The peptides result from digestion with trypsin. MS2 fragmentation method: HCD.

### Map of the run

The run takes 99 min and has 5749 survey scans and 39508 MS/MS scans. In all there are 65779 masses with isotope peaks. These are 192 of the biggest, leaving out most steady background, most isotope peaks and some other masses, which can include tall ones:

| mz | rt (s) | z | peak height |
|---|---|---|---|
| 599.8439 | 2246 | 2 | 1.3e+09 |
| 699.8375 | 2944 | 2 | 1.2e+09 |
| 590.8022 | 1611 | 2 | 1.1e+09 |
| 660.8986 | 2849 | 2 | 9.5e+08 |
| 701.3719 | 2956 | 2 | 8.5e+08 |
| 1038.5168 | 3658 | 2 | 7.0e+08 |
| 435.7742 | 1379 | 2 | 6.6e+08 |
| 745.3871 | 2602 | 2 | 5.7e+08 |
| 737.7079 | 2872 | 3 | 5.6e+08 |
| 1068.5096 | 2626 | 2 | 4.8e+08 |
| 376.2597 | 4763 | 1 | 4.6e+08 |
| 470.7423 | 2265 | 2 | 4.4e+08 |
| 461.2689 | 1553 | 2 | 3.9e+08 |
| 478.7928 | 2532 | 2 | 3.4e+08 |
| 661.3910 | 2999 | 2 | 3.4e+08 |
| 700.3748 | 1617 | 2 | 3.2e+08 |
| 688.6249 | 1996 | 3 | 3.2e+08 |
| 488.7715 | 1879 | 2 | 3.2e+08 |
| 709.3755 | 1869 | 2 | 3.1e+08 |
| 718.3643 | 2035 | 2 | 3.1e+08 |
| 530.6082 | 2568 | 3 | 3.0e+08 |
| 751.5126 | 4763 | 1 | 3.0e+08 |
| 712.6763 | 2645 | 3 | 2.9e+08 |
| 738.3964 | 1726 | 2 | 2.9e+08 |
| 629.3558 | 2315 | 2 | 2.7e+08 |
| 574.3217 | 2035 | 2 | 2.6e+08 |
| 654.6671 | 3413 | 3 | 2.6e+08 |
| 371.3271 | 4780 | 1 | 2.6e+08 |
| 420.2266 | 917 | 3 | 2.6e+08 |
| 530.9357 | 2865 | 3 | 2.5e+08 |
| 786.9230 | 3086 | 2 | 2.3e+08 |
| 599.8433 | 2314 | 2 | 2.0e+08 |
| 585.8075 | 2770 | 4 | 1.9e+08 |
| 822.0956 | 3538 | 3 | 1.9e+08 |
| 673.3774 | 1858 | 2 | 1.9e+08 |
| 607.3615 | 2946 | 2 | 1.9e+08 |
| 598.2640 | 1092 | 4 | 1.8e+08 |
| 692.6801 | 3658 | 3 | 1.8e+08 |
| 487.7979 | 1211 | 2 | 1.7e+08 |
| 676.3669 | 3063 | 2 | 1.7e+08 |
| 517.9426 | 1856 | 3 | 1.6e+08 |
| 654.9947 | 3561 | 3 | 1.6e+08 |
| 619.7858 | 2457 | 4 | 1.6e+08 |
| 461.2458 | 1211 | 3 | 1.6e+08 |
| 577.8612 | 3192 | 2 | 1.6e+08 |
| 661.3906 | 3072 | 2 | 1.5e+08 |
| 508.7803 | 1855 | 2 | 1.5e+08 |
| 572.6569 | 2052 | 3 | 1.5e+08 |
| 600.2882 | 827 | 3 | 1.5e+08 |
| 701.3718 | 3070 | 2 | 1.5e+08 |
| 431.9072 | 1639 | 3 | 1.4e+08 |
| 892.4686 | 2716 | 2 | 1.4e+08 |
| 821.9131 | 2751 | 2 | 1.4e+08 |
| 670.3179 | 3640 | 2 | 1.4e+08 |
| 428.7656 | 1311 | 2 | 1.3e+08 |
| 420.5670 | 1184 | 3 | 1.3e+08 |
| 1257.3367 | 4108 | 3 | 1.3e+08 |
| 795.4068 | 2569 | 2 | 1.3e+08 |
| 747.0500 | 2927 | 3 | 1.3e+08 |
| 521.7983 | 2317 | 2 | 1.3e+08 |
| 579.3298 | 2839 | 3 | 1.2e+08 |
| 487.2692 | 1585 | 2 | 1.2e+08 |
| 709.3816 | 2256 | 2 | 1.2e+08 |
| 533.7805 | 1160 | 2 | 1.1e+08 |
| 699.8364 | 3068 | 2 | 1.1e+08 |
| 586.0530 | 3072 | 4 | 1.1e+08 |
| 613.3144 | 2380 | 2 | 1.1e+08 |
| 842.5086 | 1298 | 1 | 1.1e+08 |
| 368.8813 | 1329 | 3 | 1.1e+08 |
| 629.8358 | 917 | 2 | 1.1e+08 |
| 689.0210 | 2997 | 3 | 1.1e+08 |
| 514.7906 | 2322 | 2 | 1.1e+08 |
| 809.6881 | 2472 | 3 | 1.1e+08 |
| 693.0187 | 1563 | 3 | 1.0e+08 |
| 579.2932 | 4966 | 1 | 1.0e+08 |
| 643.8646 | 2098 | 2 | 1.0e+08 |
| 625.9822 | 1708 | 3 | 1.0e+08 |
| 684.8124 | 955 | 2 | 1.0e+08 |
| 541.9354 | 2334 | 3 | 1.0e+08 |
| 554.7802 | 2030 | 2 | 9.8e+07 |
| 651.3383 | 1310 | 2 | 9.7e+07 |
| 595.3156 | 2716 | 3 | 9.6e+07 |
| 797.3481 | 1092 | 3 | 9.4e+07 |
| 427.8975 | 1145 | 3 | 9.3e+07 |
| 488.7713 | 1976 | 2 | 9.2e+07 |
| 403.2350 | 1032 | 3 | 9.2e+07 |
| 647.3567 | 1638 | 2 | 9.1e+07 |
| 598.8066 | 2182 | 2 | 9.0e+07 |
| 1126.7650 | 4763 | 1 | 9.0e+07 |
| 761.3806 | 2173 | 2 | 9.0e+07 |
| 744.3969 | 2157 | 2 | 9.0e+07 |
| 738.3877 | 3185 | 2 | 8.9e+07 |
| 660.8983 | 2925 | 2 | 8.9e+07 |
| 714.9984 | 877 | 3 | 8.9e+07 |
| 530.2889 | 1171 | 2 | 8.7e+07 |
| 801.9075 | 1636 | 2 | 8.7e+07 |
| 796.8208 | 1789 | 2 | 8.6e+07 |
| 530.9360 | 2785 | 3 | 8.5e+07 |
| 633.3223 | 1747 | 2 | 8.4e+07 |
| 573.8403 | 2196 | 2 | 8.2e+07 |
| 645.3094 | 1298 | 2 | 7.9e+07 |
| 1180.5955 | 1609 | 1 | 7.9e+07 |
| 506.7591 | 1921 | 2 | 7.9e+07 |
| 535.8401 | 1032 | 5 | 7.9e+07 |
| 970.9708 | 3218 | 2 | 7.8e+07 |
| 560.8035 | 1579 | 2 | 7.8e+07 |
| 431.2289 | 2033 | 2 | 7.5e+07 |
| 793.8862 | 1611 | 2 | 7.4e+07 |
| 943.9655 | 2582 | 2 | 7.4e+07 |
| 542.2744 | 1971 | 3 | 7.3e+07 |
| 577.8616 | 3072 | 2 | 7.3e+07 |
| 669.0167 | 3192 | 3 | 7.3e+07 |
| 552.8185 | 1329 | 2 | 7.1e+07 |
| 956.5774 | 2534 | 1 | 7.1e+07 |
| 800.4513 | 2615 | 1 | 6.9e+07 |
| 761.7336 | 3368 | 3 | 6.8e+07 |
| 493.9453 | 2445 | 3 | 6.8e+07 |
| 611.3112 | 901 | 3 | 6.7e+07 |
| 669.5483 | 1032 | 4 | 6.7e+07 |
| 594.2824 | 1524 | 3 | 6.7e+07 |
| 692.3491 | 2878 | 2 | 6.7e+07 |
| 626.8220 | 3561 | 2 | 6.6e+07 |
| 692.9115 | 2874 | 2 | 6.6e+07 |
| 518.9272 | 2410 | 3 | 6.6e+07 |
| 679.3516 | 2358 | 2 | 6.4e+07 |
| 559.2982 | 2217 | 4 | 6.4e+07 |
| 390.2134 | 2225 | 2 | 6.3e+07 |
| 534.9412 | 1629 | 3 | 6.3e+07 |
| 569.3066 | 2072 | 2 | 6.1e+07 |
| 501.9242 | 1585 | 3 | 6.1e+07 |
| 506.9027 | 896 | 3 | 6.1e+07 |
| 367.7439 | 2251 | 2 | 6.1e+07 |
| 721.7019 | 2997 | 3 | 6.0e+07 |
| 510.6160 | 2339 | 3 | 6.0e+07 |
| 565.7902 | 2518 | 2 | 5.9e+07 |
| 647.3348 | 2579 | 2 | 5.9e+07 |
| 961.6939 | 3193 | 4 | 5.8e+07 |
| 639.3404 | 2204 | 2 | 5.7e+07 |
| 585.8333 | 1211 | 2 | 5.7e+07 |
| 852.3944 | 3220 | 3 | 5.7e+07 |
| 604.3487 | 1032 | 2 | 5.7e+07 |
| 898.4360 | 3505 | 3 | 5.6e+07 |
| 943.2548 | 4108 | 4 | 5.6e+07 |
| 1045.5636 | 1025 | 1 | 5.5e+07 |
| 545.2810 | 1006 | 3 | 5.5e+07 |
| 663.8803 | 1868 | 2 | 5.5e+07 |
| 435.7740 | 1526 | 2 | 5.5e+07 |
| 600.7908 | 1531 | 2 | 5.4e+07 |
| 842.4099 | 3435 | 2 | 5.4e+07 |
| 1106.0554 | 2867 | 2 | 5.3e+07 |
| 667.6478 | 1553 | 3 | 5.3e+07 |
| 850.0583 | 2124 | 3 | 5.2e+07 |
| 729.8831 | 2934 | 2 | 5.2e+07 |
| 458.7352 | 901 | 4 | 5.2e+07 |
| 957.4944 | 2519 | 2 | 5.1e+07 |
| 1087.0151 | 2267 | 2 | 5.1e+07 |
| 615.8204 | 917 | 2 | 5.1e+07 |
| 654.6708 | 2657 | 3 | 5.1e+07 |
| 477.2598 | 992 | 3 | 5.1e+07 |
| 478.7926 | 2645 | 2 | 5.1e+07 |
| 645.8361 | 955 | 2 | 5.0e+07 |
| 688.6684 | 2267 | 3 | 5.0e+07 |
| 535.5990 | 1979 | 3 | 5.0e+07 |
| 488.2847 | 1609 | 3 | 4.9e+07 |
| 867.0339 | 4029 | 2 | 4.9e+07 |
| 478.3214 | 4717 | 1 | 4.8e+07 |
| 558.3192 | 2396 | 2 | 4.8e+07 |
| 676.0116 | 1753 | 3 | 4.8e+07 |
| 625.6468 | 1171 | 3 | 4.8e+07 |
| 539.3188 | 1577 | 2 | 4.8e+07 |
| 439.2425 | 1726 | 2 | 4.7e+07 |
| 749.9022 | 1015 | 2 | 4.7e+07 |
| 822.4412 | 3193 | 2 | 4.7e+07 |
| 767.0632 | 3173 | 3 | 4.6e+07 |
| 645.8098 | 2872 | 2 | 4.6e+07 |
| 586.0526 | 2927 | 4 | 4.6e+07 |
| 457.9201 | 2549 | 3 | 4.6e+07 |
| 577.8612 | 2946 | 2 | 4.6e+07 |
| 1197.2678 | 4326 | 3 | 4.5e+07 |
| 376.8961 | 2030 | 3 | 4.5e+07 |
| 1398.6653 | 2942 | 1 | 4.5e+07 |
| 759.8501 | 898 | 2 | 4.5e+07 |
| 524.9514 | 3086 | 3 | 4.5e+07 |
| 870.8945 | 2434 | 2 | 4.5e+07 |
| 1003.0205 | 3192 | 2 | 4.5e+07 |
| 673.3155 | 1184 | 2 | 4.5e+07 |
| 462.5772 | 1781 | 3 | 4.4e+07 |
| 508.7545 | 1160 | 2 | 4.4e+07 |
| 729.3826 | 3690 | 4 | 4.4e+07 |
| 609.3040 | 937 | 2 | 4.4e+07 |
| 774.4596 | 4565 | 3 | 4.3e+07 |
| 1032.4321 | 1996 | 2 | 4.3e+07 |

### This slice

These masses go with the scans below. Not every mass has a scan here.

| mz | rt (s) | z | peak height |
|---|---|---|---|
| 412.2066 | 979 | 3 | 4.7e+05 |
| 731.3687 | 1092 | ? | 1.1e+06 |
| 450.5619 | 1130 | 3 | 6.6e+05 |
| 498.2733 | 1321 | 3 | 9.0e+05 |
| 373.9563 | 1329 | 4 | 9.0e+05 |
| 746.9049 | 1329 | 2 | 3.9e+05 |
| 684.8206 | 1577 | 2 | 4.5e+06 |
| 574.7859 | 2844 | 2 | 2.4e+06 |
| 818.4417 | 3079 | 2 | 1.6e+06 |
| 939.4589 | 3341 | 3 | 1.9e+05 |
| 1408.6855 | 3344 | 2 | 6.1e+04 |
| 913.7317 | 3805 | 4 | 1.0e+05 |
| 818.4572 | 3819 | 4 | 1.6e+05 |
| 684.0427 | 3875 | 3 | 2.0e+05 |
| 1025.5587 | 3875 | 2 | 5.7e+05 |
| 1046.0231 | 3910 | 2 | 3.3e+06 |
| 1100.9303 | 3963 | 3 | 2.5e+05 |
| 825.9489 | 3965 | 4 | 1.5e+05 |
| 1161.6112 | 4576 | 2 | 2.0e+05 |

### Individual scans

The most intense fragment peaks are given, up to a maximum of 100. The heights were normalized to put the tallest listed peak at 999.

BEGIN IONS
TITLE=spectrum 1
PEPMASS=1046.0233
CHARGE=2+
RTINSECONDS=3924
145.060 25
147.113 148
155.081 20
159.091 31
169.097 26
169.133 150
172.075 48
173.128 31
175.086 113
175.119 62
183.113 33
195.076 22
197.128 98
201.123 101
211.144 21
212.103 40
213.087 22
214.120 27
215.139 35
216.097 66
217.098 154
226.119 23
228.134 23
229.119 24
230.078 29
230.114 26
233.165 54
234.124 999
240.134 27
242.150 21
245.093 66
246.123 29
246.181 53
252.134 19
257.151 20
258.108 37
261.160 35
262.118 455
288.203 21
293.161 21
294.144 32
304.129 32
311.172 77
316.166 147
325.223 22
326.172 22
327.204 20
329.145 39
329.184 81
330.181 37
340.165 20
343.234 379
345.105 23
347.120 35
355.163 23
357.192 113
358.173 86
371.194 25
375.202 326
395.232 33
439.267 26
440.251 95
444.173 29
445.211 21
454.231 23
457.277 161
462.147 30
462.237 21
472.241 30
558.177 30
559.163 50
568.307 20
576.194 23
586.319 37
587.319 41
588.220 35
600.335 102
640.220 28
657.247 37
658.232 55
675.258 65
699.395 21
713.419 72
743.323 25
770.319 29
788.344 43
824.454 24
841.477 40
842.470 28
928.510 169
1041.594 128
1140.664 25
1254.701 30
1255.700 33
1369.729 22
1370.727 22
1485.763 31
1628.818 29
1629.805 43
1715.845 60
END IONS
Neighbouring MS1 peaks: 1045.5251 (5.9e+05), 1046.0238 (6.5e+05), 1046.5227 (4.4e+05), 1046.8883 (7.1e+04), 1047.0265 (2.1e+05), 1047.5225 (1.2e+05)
Top hit: NFLTGSDDNVISQIENPVK picked at isotope +1, probability 90%
Labelled peaks:
internal GS: 145.060
y1: 147.113
internal PV-CO: 169.133
internal IS-CO: 173.128
internal IS-H2O: 183.113
internal PV: 197.128
internal IS: 201.123
internal NP: 212.103
internal NV: 214.120
internal LT: 215.139
internal SQ: 216.097
internal DN: 230.078
internal FL-CO: 233.165
a2: 234.124
internal QI: 242.150
b2-NH3: 245.093
y2: 246.181
internal FL: 261.160
b2: 262.118
internal NPV: 311.172
y3-H2O: 325.223
internal NVI: 327.204
internal DNV: 329.145
internal ISQ: 329.184
y3: 343.234
internal DDN: 345.105
b3-H2O: 357.192
b3-NH3: 358.173
internal QIE: 371.194
b3: 375.202
y4-H2O: 439.267
y4-NH3: 440.251
internal DDNV: 444.173
internal IENP: 454.231
y4: 457.277
y5-H2O: 568.307
y5: 586.319
y5 isotope: 587.319
y16: 1715.845

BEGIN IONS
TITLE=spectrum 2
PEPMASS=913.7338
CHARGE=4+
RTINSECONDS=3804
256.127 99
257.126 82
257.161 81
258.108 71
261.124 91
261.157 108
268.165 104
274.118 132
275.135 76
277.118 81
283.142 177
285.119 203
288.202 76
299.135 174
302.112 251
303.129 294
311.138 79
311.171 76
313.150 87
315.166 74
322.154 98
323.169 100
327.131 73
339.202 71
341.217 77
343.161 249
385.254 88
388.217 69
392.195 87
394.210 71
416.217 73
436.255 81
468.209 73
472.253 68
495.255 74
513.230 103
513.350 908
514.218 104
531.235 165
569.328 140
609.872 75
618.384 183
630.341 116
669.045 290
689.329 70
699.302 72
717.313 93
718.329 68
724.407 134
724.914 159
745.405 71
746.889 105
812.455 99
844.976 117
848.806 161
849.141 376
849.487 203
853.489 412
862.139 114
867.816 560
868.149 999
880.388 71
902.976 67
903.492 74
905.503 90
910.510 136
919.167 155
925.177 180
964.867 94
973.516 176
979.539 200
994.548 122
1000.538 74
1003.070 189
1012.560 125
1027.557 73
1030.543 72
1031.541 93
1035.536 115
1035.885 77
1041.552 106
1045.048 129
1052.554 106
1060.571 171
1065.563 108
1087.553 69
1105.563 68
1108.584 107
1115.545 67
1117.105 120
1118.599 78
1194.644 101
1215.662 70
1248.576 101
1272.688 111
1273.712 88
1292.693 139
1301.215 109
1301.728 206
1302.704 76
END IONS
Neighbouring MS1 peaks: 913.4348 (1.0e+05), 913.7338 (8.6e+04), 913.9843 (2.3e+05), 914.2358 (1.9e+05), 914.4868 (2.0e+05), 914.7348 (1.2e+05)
Top hit: STNLDWYKGPTLLEALDQINEPK(cam)RPSDKPLR, probability 15% / STNLDWYK(cam)GPTLLEALDQINEPKRPSDKPLR, probability 10%
Labelled peaks for the first candidate:
a3: 275.135
b3-H2O: 285.119
y2: 288.202
b3: 303.129
y3: 385.254
a4: 388.217
b4: 416.217
b5-H2O: 513.230
y4: 513.350
b5-NH3: 514.218
b5: 531.235
b6-H2O: 699.302
b6: 717.313
y7: 812.455
b7: 880.388
y16-NH3²⁺: 973.516

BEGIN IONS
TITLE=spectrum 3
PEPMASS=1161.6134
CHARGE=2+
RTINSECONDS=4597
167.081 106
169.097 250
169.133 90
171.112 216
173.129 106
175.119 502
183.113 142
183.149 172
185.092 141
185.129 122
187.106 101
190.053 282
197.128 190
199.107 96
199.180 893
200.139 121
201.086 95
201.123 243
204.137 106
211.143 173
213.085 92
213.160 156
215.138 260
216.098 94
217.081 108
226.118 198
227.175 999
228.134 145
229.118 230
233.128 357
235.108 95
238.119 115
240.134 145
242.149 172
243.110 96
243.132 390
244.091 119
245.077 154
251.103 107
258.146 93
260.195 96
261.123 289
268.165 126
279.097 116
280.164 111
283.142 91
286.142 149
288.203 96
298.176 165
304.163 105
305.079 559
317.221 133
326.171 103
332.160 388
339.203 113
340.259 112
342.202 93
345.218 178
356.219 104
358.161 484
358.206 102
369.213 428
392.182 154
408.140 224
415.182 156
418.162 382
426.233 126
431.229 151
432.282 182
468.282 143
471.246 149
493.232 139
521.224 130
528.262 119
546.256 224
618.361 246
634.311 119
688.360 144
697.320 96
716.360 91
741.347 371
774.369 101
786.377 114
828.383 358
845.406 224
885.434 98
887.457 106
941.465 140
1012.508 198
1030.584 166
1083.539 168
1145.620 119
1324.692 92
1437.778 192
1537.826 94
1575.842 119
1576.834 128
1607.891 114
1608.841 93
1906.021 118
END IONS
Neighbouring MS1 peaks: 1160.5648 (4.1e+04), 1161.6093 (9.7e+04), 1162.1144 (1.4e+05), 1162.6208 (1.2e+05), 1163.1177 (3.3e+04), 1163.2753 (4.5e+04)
Top hit: (ac)-M(ox)DLPSLAVILQAALSPNPEER, probability 90%
Labelled peaks:
y1: 175.119
b1: 190.053
internal LPS-H2O: 280.164
internal LPS: 298.176
y2: 304.163
b2: 305.079
internal DLP: 326.171
internal PSLA: 369.213
b3: 418.162
internal PSLAV: 468.282
b6-H2O: 697.320
y6: 741.347
b7: 786.377
y7: 828.383
b8: 885.434
y8: 941.465
y9: 1012.508
y10: 1083.539
y12: 1324.692
y13: 1437.778
y15: 1607.891

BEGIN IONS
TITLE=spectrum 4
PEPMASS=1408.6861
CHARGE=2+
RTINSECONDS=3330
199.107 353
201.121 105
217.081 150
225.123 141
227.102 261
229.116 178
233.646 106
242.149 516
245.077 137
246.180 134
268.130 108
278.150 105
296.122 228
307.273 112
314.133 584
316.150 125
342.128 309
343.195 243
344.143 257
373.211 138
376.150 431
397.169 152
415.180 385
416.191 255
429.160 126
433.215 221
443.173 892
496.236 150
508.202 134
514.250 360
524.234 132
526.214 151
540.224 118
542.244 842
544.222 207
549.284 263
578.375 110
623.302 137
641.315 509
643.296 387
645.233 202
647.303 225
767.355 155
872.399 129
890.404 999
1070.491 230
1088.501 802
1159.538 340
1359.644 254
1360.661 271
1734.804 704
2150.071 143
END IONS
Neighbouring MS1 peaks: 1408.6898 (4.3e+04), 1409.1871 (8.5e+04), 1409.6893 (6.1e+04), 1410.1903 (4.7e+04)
Top hit: IQTPTDEVVVPYDSLAPTPEDSSEVK, probability 90%
Labelled peaks:
b2-NH3: 225.123
b2: 242.149
y2: 246.180
internal PTD-H2O: 296.122
internal PTD: 314.133
internal DSL: 316.150
internal PED: 342.128
b3: 343.195
internal DEV: 344.143
internal PYD: 376.150
internal TPTD: 415.180
internal PEDS: 429.160
internal PTDE: 443.173
internal PTPED: 540.224
internal PTDEV: 542.244
y5: 549.284
internal PEDSSE: 645.233
internal PYDSLA: 647.303
b7-H2O: 767.355
y8-H2O: 872.399
y8: 890.404
y10-H2O: 1070.491
y10: 1088.501
y11: 1159.538
y13: 1359.644
y16: 1734.804

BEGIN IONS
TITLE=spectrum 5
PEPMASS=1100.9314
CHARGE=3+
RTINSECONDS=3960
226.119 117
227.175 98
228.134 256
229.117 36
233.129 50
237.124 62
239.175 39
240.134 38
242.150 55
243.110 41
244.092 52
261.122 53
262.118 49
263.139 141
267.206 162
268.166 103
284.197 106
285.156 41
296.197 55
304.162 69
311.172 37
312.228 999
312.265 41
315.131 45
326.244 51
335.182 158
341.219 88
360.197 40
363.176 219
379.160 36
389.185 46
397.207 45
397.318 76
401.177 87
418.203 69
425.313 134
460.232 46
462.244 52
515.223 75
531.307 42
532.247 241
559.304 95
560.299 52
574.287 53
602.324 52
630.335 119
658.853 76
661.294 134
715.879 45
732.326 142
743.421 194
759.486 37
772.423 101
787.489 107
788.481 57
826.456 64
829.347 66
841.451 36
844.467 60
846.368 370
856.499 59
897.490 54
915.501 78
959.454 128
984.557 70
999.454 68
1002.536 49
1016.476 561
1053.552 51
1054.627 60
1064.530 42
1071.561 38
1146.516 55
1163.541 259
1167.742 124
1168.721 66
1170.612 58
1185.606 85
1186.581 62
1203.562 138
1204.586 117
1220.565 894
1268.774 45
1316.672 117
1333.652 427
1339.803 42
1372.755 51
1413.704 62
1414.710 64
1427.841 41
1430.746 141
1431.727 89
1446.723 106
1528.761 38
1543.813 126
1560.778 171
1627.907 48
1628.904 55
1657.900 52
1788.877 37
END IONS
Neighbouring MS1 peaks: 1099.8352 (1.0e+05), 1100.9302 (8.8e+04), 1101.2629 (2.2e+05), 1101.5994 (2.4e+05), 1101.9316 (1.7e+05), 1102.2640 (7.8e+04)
Top hit: VVIIPAGHPVAITASSNLNLLGFGINAENNER, probability 99%
Labelled peaks:
internal PAG: 226.119
internal II: 227.175
internal NL: 228.134
internal EN: 244.092
internal GFG: 262.118
internal PVA: 268.166
internal VAI: 284.197
internal GIN: 285.156
y2: 304.162
b3: 312.228
internal NAE: 315.131
internal VII: 326.244
internal LNL: 341.219
internal PAGH: 363.176
a4: 397.318
y3-NH3: 401.177
y3: 418.203
b4: 425.313
internal PAGHP: 460.232
y4-NH3: 515.223
y4: 532.247
y5: 661.294
y6: 732.326
a8: 759.486
b8: 787.489
y7-NH3: 829.347
y7: 846.368
y8: 959.454
b20²⁺: 984.557
y9-NH3: 999.454
y9: 1016.476
b11: 1054.627
y10-NH3: 1146.516
y10: 1163.541
y11: 1220.565
b13: 1268.774
y12: 1333.652
b14: 1339.803
y13: 1446.723
y14: 1560.778
b17: 1627.907
b17 isotope: 1628.904

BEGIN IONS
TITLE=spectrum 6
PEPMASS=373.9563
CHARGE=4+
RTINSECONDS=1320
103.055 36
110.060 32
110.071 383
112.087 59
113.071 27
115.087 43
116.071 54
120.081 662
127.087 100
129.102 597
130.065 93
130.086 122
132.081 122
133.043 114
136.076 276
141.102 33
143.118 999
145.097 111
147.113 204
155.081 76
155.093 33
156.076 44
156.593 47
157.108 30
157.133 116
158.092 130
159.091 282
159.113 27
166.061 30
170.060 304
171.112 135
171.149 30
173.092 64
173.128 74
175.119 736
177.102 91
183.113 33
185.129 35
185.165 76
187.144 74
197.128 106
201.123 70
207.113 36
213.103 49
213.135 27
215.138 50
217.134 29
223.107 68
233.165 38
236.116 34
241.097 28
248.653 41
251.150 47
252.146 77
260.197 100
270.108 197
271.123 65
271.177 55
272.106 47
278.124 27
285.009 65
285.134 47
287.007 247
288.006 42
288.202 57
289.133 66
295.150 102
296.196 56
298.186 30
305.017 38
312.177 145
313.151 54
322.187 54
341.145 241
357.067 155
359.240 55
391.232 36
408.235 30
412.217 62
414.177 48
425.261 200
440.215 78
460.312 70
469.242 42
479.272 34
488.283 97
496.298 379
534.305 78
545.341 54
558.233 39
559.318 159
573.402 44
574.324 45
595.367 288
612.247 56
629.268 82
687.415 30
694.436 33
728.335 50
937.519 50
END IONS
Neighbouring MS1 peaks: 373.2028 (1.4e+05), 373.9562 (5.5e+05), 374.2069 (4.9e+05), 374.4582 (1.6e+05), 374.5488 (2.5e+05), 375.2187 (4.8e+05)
Top hit: GLC(cam)KPGDAVVALHR, probability 99%
Labelled peaks:
imm. H: 110.071
imm. R-NH3: 112.087
imm. C(cam): 133.043
a2: 143.118
y2²⁺: 156.593
y1-H2O: 157.108
y1-NH3: 158.092
b2: 171.112
y1: 175.119
y3²⁺: 213.135
y4²⁺: 248.653
internal PGD: 270.108
y2-NH3: 295.150
y5²⁺: 298.186
y2: 312.177
internal ALH: 322.187
internal PGDA: 341.145
y3-NH3: 408.235
y3: 425.261
internal PGDAV: 440.215
y4: 496.298
y5: 595.367
y6: 694.436
b7: 728.335
y9: 937.519

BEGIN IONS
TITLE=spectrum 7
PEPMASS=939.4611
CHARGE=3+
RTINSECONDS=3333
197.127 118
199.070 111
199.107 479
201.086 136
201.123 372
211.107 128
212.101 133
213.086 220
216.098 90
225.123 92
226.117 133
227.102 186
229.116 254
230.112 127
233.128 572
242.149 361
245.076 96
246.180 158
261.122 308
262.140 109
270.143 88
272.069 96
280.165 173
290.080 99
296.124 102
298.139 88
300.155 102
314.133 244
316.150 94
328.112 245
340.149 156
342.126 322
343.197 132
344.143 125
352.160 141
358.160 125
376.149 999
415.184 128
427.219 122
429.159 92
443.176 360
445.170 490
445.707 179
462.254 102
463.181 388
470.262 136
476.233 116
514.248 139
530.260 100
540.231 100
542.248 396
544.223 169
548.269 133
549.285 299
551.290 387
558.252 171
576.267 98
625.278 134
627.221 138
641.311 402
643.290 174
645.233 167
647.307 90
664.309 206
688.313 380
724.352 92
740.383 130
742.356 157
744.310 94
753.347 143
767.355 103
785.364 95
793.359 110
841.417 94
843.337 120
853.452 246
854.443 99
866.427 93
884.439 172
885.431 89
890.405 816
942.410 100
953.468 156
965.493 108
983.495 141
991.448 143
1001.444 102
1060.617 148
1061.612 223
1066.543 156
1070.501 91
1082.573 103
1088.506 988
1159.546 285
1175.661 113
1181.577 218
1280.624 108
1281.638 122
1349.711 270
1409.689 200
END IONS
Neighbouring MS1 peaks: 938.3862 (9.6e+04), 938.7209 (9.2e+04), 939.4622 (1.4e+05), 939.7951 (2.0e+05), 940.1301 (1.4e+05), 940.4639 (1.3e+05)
The same neutral mass as scan 4, in a different charge state and at about the same time. Recurring here: scan 4's b2, b3, y2, y5, y8, y10 and y11.
Top hit: IQTPTDEVVVPYDSLAPTPEDSSEVK, probability 99%
Labelled peaks:
b2-NH3: 225.123
b2: 242.149
y2: 246.180
internal APT: 270.143
internal PTD-H2O: 296.124
internal DSL-H2O: 298.139
internal TPT: 300.155
internal PTD: 314.133
internal DSL: 316.150
internal PED: 342.126
b3: 343.197
internal DEV: 344.143
internal PYD: 376.149
internal TPTD: 415.184
internal PEDS: 429.159
internal PTDE: 443.176
y8²⁺: 445.707
y4: 462.254
internal PYDS: 463.181
internal PTPED: 540.231
internal PTDEV: 542.248
y5: 549.285
internal PYDSL: 576.267
internal PTDEVV: 641.311
internal PEDSSE: 645.233
y6: 664.309
b7-H2O: 767.355
b7: 785.364
y7: 793.359
b8-H2O: 866.427
b8: 884.439
y8: 890.405
b9-H2O: 965.493
b9: 983.495
y9: 991.448
y10-H2O: 1070.501
b10: 1082.573
y10: 1088.506
y11: 1159.546

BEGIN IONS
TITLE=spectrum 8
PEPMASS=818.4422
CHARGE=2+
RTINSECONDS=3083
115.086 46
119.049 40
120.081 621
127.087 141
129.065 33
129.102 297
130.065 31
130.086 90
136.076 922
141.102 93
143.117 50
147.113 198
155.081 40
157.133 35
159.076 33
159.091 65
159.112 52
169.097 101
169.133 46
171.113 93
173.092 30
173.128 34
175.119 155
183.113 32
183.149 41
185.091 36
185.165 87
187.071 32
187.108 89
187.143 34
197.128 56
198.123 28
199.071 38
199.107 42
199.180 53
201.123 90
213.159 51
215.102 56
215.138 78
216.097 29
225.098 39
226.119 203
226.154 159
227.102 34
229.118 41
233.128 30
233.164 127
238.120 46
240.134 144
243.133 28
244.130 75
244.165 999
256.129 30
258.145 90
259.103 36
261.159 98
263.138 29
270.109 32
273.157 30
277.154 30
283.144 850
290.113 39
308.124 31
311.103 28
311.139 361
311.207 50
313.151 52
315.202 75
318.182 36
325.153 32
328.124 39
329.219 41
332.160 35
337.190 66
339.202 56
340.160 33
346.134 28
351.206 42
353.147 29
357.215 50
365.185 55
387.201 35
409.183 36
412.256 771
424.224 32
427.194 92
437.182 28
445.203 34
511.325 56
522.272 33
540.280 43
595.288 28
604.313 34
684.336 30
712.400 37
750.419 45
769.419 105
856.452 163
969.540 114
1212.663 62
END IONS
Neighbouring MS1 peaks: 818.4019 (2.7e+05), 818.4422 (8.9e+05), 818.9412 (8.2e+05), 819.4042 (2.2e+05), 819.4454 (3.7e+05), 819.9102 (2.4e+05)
Top hit: YFIGSVLSGGGSVPAPK, probability 99%
Labelled peaks:
imm. F: 120.081
y1-H2O: 129.102
y1-NH3: 130.086
imm. Y: 136.076
internal PA-CO: 141.102
internal IG-CO: 143.117
y1: 147.113
internal SV-CO: 159.112
internal PA: 169.097
internal VP-CO: 169.133
internal IG: 171.113
internal LS-CO: 173.128
internal LS-H2O: 183.113
internal VL-CO: 185.165
internal SV: 187.108
internal VP: 197.128
internal LS: 201.123
internal VL: 213.159
internal GSV-H2O: 226.119
y2-H2O: 226.154
internal FI-CO: 233.164
internal IGS-H2O: 240.134
internal GSV: 244.130
y2: 244.165
internal IGS: 258.145
internal SGGG: 259.103
internal FI: 261.159
a2: 283.144
b2: 311.139
y3: 315.202
internal FIG: 318.182
internal IGSV: 357.215
y4: 412.256
b3: 424.224
y5: 511.325
y8: 712.400
y9: 769.419
y10: 856.452
y11: 969.540
y14: 1212.663

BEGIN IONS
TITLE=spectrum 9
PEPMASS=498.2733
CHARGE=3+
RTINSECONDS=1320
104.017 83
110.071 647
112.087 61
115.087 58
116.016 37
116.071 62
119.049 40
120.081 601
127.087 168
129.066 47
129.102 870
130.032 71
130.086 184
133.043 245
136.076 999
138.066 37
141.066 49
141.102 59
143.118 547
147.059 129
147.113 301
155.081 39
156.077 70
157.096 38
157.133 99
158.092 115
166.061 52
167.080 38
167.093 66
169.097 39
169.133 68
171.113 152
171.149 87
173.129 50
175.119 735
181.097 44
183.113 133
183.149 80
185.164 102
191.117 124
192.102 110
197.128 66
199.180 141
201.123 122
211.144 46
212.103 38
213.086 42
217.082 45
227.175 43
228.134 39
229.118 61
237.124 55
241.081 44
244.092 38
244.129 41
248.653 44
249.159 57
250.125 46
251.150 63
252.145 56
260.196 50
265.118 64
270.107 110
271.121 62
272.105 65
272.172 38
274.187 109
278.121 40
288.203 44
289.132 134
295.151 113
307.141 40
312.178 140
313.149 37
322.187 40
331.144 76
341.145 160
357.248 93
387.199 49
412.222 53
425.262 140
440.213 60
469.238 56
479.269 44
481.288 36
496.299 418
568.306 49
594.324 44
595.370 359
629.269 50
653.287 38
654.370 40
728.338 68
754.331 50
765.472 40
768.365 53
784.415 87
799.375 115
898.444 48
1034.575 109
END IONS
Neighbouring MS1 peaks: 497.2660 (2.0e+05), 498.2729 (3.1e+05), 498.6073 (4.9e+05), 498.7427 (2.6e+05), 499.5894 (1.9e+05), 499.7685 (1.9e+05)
The same neutral mass as scan 6, in a different charge state and at about the same time. The peaks in common include that scan's b2, b7, y1, y2, y3, y4, y4²⁺ and y5.
Top hit: GLC(cam)KPGDAVVALHR, probability 99%
Labelled peaks:
imm. H: 110.071
imm. R-NH3: 112.087
imm. C(cam): 133.043
a2: 143.118
y1-NH3: 158.092
b2: 171.113
y1: 175.119
internal GDA: 244.092
y4²⁺: 248.653
internal PGD: 270.107
y2-NH3: 295.151
y2: 312.178
internal ALH: 322.187
b3: 331.144
internal PGDA: 341.145
y3: 425.262
internal PGDAV: 440.213
y4-NH3: 479.269
y4: 496.299
y5: 595.370
b7: 728.338
y7: 765.472
b8: 799.375
b9: 898.444
y10: 1034.575

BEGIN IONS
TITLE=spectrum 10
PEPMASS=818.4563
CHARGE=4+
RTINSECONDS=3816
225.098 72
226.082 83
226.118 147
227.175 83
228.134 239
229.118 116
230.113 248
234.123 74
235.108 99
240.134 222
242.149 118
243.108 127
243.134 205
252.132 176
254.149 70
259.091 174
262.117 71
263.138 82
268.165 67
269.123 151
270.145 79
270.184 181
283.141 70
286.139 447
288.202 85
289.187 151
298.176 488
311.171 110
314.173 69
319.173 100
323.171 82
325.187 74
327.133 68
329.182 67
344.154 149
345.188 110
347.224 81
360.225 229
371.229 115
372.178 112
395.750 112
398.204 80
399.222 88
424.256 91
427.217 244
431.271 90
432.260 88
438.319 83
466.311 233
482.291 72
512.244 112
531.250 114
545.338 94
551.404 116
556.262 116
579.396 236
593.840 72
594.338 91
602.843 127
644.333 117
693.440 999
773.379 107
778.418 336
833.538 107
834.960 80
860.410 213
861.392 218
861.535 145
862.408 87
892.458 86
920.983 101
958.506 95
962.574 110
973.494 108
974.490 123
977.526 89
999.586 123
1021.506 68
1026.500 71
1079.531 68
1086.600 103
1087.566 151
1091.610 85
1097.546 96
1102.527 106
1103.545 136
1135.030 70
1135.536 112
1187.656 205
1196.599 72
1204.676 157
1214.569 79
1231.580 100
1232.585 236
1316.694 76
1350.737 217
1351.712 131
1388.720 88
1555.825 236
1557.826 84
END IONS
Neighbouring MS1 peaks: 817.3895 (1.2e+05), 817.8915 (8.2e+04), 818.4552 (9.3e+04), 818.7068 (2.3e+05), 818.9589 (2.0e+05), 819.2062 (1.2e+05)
Top hit: RIPVINPATQNIIGDIPAATKEDVDVAVAAAK, probability 99%
Labelled peaks:
internal PAA: 240.134
internal AVA: 242.149
internal PAT-H2O: 252.132
internal PAT: 270.145
internal NPA: 283.141
internal IGD: 286.139
y3: 289.187
internal VDV: 314.173
internal INP: 325.187
internal TQN: 344.154
b6²⁺: 347.224
y4: 360.225
b7²⁺: 395.750
internal PATQ: 398.204
internal IIGD: 399.222
internal PVIN: 424.256
b8²⁺: 431.271
a4: 438.319
b4: 466.311
internal PATQN: 512.244
a5: 551.404
b5: 579.396
b11-H2O²⁺: 593.840
b11-NH3²⁺: 594.338
b11²⁺: 602.843
b6: 693.440
y16²⁺: 778.418
a8: 833.538
y17²⁺: 834.960
b8: 861.535
y19²⁺: 920.983
y10: 958.506
b9: 962.574
y20²⁺: 977.526
y11: 1087.566
b11-NH3: 1187.656
b11: 1204.676
y13: 1316.694
y16: 1555.825

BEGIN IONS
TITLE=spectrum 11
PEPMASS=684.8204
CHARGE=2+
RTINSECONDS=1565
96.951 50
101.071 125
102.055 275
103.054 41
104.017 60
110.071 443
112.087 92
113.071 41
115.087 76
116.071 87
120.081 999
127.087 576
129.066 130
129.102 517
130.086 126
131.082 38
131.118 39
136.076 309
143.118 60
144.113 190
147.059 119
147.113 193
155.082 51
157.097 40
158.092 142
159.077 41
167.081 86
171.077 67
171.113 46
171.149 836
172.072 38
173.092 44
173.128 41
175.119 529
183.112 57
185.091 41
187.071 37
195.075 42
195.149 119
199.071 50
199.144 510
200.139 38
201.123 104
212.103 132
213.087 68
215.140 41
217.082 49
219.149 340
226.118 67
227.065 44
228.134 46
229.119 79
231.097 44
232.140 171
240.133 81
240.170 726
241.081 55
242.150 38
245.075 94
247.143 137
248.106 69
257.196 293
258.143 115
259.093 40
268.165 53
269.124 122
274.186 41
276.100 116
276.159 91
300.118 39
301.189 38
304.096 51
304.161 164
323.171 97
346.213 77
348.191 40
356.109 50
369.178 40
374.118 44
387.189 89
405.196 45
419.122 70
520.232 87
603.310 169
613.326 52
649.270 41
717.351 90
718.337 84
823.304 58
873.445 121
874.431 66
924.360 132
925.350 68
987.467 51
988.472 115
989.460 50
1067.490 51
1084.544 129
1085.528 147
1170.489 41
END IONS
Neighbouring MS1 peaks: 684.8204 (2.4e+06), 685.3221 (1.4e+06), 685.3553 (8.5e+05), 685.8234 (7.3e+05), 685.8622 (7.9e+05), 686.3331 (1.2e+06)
Top hit: VVFVTC(pam)EDEEK, probability 90%
Labelled peaks:
imm. E: 102.055
imm. F: 120.081
y1-H2O: 129.102
y1-NH3: 130.086
y1: 147.113
a2: 171.149
b2: 199.144
y2-H2O: 258.143
y2: 276.159
b3: 346.213
internal FVT: 348.191
internal EDE-H2O: 356.109
internal EDE: 374.118
y3-H2O: 387.189
y3: 405.196
internal C(pam)ED: 419.122
y4: 520.232
y5: 649.270
y6: 823.304
y7: 924.360
y9: 1170.489

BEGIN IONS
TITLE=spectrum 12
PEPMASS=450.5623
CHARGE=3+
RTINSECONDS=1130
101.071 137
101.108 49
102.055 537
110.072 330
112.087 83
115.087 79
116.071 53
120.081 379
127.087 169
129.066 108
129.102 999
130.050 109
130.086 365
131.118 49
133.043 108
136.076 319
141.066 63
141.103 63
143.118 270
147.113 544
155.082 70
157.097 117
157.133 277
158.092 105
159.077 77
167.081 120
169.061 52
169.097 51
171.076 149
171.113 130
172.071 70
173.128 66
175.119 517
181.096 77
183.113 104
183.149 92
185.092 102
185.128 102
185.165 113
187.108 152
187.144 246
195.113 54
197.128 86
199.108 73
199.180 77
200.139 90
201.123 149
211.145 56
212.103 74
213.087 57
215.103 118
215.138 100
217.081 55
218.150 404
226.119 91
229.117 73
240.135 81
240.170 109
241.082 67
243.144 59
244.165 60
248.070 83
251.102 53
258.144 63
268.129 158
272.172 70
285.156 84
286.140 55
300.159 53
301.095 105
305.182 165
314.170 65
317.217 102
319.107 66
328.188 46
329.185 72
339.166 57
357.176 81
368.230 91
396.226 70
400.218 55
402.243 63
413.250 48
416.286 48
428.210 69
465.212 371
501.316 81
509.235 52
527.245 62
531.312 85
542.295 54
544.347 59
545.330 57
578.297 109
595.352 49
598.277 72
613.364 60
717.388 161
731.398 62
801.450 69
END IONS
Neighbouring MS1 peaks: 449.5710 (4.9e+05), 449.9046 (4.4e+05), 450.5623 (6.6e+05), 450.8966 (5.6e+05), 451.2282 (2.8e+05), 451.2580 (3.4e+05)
Top hit: KNGLEETIC(cam)SAK, probability 99%
Labelled peaks:
a1: 101.108
imm. E: 102.055
y1-H2O: 129.102
y1-NH3: 130.086
imm. C(cam): 133.043
y1: 147.113
y2-H2O: 200.139
y2-NH3: 201.123
y2: 218.150
b2-NH3: 226.119
b2: 243.144
a3: 272.172
y3: 305.182
b4-NH3: 396.226
b4: 413.250
y4: 465.212
b5: 542.295
y5: 578.297

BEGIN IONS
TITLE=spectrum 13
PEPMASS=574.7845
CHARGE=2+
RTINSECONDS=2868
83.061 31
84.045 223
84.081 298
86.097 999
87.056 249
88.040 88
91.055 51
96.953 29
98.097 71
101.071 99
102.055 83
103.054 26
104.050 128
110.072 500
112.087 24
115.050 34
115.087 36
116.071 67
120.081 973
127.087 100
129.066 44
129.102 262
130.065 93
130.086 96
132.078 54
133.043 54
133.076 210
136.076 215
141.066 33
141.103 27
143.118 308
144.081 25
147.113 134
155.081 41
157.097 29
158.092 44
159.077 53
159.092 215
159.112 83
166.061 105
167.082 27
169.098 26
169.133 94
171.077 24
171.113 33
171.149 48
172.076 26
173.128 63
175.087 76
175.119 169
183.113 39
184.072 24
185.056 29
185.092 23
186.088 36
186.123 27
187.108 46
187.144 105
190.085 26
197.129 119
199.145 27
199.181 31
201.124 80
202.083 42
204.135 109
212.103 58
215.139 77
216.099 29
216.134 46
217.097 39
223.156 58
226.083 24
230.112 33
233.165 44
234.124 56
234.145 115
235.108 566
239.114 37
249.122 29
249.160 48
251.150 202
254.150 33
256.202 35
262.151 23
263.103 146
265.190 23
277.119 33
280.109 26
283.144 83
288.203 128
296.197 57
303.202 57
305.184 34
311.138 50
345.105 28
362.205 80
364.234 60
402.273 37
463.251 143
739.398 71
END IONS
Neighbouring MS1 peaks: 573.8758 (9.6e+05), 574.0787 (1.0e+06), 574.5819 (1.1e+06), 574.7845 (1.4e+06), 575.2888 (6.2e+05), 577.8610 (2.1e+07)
Top hit: DFFYITGASK, probability 99%
Labelled peaks:
imm. K-NH3: 84.081
imm. L/I: 86.097
a1: 88.040
imm. F: 120.081
y1-H2O: 129.102
y1-NH3: 130.086
imm. Y: 136.076
y1: 147.113
internal TGA-H2O: 212.103
internal GAS: 216.099
y2-H2O: 216.134
internal TGA: 230.112
y2: 234.145
a2: 235.108
b2: 263.103
y3: 305.184
y4: 362.205
y5: 463.251
y7: 739.398

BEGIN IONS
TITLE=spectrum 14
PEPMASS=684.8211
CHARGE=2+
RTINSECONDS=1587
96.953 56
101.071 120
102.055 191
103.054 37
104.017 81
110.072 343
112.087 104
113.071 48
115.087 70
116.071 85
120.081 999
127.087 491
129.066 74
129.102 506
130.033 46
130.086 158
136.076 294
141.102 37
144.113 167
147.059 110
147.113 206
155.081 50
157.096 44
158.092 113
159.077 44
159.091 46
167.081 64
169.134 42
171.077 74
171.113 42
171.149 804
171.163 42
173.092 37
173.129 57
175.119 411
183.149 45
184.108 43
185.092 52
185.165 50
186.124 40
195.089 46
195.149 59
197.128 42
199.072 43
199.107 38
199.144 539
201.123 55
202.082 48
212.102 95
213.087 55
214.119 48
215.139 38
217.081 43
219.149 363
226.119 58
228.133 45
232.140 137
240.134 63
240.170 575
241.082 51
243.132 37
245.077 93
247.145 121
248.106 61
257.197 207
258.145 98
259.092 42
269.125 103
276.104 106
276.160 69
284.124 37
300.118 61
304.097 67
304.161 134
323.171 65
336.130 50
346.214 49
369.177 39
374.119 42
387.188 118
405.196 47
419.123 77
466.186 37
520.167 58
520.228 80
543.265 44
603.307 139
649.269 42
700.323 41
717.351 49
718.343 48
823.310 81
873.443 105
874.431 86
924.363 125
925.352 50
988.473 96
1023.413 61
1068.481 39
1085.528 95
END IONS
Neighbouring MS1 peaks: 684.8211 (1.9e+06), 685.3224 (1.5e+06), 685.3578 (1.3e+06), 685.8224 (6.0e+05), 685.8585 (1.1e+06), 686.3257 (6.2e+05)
Same precursor as scan 11 and at about the same time. Recurring here: scan 11's b3, y1, y2, y3, y4, y5, y6 and y7.
Top hit: VVFVTC(pam)EDEEK, probability 90%
Labelled peaks:
imm. E: 102.055
imm. F: 120.081
y1-H2O: 129.102
y1-NH3: 130.086
y1: 147.113
a2: 171.149
b2: 199.144
y2-H2O: 258.145
y2: 276.160
b3: 346.214
internal EDE: 374.119
y3-H2O: 387.188
y3: 405.196
internal C(pam)ED: 419.123
y4: 520.228
y5: 649.269
y6: 823.310
y7: 924.363
y8: 1023.413

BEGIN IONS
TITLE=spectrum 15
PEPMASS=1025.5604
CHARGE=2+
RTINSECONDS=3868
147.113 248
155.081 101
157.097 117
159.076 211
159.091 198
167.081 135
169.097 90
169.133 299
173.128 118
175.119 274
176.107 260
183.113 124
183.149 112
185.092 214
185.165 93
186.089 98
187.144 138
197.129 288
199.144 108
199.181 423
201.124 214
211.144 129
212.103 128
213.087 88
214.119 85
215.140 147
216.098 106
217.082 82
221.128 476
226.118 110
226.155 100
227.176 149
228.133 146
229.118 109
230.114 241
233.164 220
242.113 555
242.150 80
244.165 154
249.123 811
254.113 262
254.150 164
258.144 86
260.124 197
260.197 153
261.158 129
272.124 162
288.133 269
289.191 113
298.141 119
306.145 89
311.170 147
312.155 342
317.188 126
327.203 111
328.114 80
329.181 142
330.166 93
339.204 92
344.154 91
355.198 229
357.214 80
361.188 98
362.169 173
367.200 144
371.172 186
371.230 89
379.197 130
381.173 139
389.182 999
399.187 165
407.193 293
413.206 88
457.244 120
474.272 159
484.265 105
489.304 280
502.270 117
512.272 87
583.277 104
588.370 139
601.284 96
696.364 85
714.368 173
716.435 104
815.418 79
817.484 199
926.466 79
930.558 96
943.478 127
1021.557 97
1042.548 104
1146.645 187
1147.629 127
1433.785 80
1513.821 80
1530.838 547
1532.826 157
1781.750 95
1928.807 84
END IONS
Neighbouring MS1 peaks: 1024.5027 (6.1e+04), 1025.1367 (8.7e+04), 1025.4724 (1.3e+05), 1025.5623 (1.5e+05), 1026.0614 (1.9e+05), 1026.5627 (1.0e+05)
Top hit: FTGTIPSSISELTQVTQLK, probability 99%
Labelled peaks:
y1: 147.113
a2: 221.128
internal TGT-H2O: 242.113
b2: 249.123
internal PSS-H2O: 254.113
internal TGT: 260.124
y2: 260.197
internal PSS: 272.124
b3-H2O: 288.133
b3: 306.145
internal TQV-H2O: 311.170
internal ISE-H2O: 312.155
internal TQV: 329.181
internal ISE: 330.166
y3-NH3: 371.230
a4: 379.197
b4-H2O: 389.182
b4: 407.193
internal QVTQ: 457.244
y4: 489.304
b5-H2O: 502.270
y5: 588.370
internal PSSISE: 601.284
y6: 716.435
y7: 817.484
y8: 930.558
y10: 1146.645
y13: 1433.785
y14-NH3: 1513.821
y14: 1530.838

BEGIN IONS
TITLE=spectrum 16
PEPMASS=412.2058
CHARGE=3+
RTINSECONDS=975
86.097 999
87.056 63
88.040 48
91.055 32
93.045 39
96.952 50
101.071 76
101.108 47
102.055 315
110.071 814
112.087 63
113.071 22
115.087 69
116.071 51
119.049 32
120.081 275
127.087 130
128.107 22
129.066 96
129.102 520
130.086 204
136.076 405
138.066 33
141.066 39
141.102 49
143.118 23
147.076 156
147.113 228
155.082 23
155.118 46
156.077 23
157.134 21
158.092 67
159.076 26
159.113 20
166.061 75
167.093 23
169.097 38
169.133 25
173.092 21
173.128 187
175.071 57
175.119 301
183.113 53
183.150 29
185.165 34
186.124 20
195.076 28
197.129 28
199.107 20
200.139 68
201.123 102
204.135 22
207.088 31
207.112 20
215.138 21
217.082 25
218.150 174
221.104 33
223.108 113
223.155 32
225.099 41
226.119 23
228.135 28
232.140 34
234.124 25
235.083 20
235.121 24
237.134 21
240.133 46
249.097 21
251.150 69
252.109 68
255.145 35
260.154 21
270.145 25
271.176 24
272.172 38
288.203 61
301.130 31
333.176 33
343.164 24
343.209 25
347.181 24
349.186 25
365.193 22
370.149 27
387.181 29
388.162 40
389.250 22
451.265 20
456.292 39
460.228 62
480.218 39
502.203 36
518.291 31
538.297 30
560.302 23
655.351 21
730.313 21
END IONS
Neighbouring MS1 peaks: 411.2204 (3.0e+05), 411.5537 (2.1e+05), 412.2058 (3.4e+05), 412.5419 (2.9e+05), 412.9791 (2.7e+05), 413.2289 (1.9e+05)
Top hit: SSISYHNIN(deam)AK, probability 55%
Labelled peaks:
imm. L/I: 86.097
imm. N: 87.056
imm. K: 101.108
imm. H: 110.071
y1-H2O: 129.102
y1-NH3: 130.086
imm. Y: 136.076
a2: 147.076
y1: 147.113
y3²⁺: 167.093
b2: 175.071
y2-H2O: 200.139
y2-NH3: 201.123
y2: 218.150
internal NI: 228.135
internal HN: 252.109
b3-H2O: 270.145
internal YH: 301.130
y3: 333.176
y6²⁺: 349.186
internal HNI: 365.193
internal SYH-H2O: 370.149
internal SYH: 388.162
internal HNIN(deam): 480.218
internal SYHN: 502.203
y5: 560.302

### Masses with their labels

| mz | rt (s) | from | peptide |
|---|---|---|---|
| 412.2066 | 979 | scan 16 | SSISYHNIN(deam)AK (uncertain) |
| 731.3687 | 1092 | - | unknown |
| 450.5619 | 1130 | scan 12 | KNGLEETIC(cam)SAK |
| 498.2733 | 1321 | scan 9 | GLC(cam)KPGDAVVALHR |
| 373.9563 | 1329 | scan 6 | GLC(cam)KPGDAVVALHR |
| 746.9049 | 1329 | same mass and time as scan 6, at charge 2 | GLC(cam)KPGDAVVALHR |
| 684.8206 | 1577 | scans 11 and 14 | VVFVTC(pam)EDEEK |
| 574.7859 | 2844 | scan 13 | DFFYITGASK |
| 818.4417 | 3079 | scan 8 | YFIGSVLSGGGSVPAPK |
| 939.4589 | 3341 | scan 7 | IQTPTDEVVVPYDSLAPTPEDSSEVK |
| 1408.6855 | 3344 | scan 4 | IQTPTDEVVVPYDSLAPTPEDSSEVK |
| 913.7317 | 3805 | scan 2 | STNLDWYKGPTLLEALDQINEPK(cam)RPSDKPLR (only a guess) |
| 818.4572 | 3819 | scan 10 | RIPVINPATQNIIGDIPAATKEDVDVAVAAAK |
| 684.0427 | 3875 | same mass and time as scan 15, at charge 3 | FTGTIPSSISELTQVTQLK |
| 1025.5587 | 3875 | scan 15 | FTGTIPSSISELTQVTQLK |
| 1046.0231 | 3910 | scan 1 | NFLTGSDDNVISQIENPVK picked at isotope +1 |
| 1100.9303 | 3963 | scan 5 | VVIIPAGHPVAITASSNLNLLGFGINAENNER |
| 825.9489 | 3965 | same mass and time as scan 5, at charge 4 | VVIIPAGHPVAITASSNLNLLGFGINAENNER |
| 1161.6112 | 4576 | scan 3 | (ac)-M(ox)DLPSLAVILQAALSPNPEER |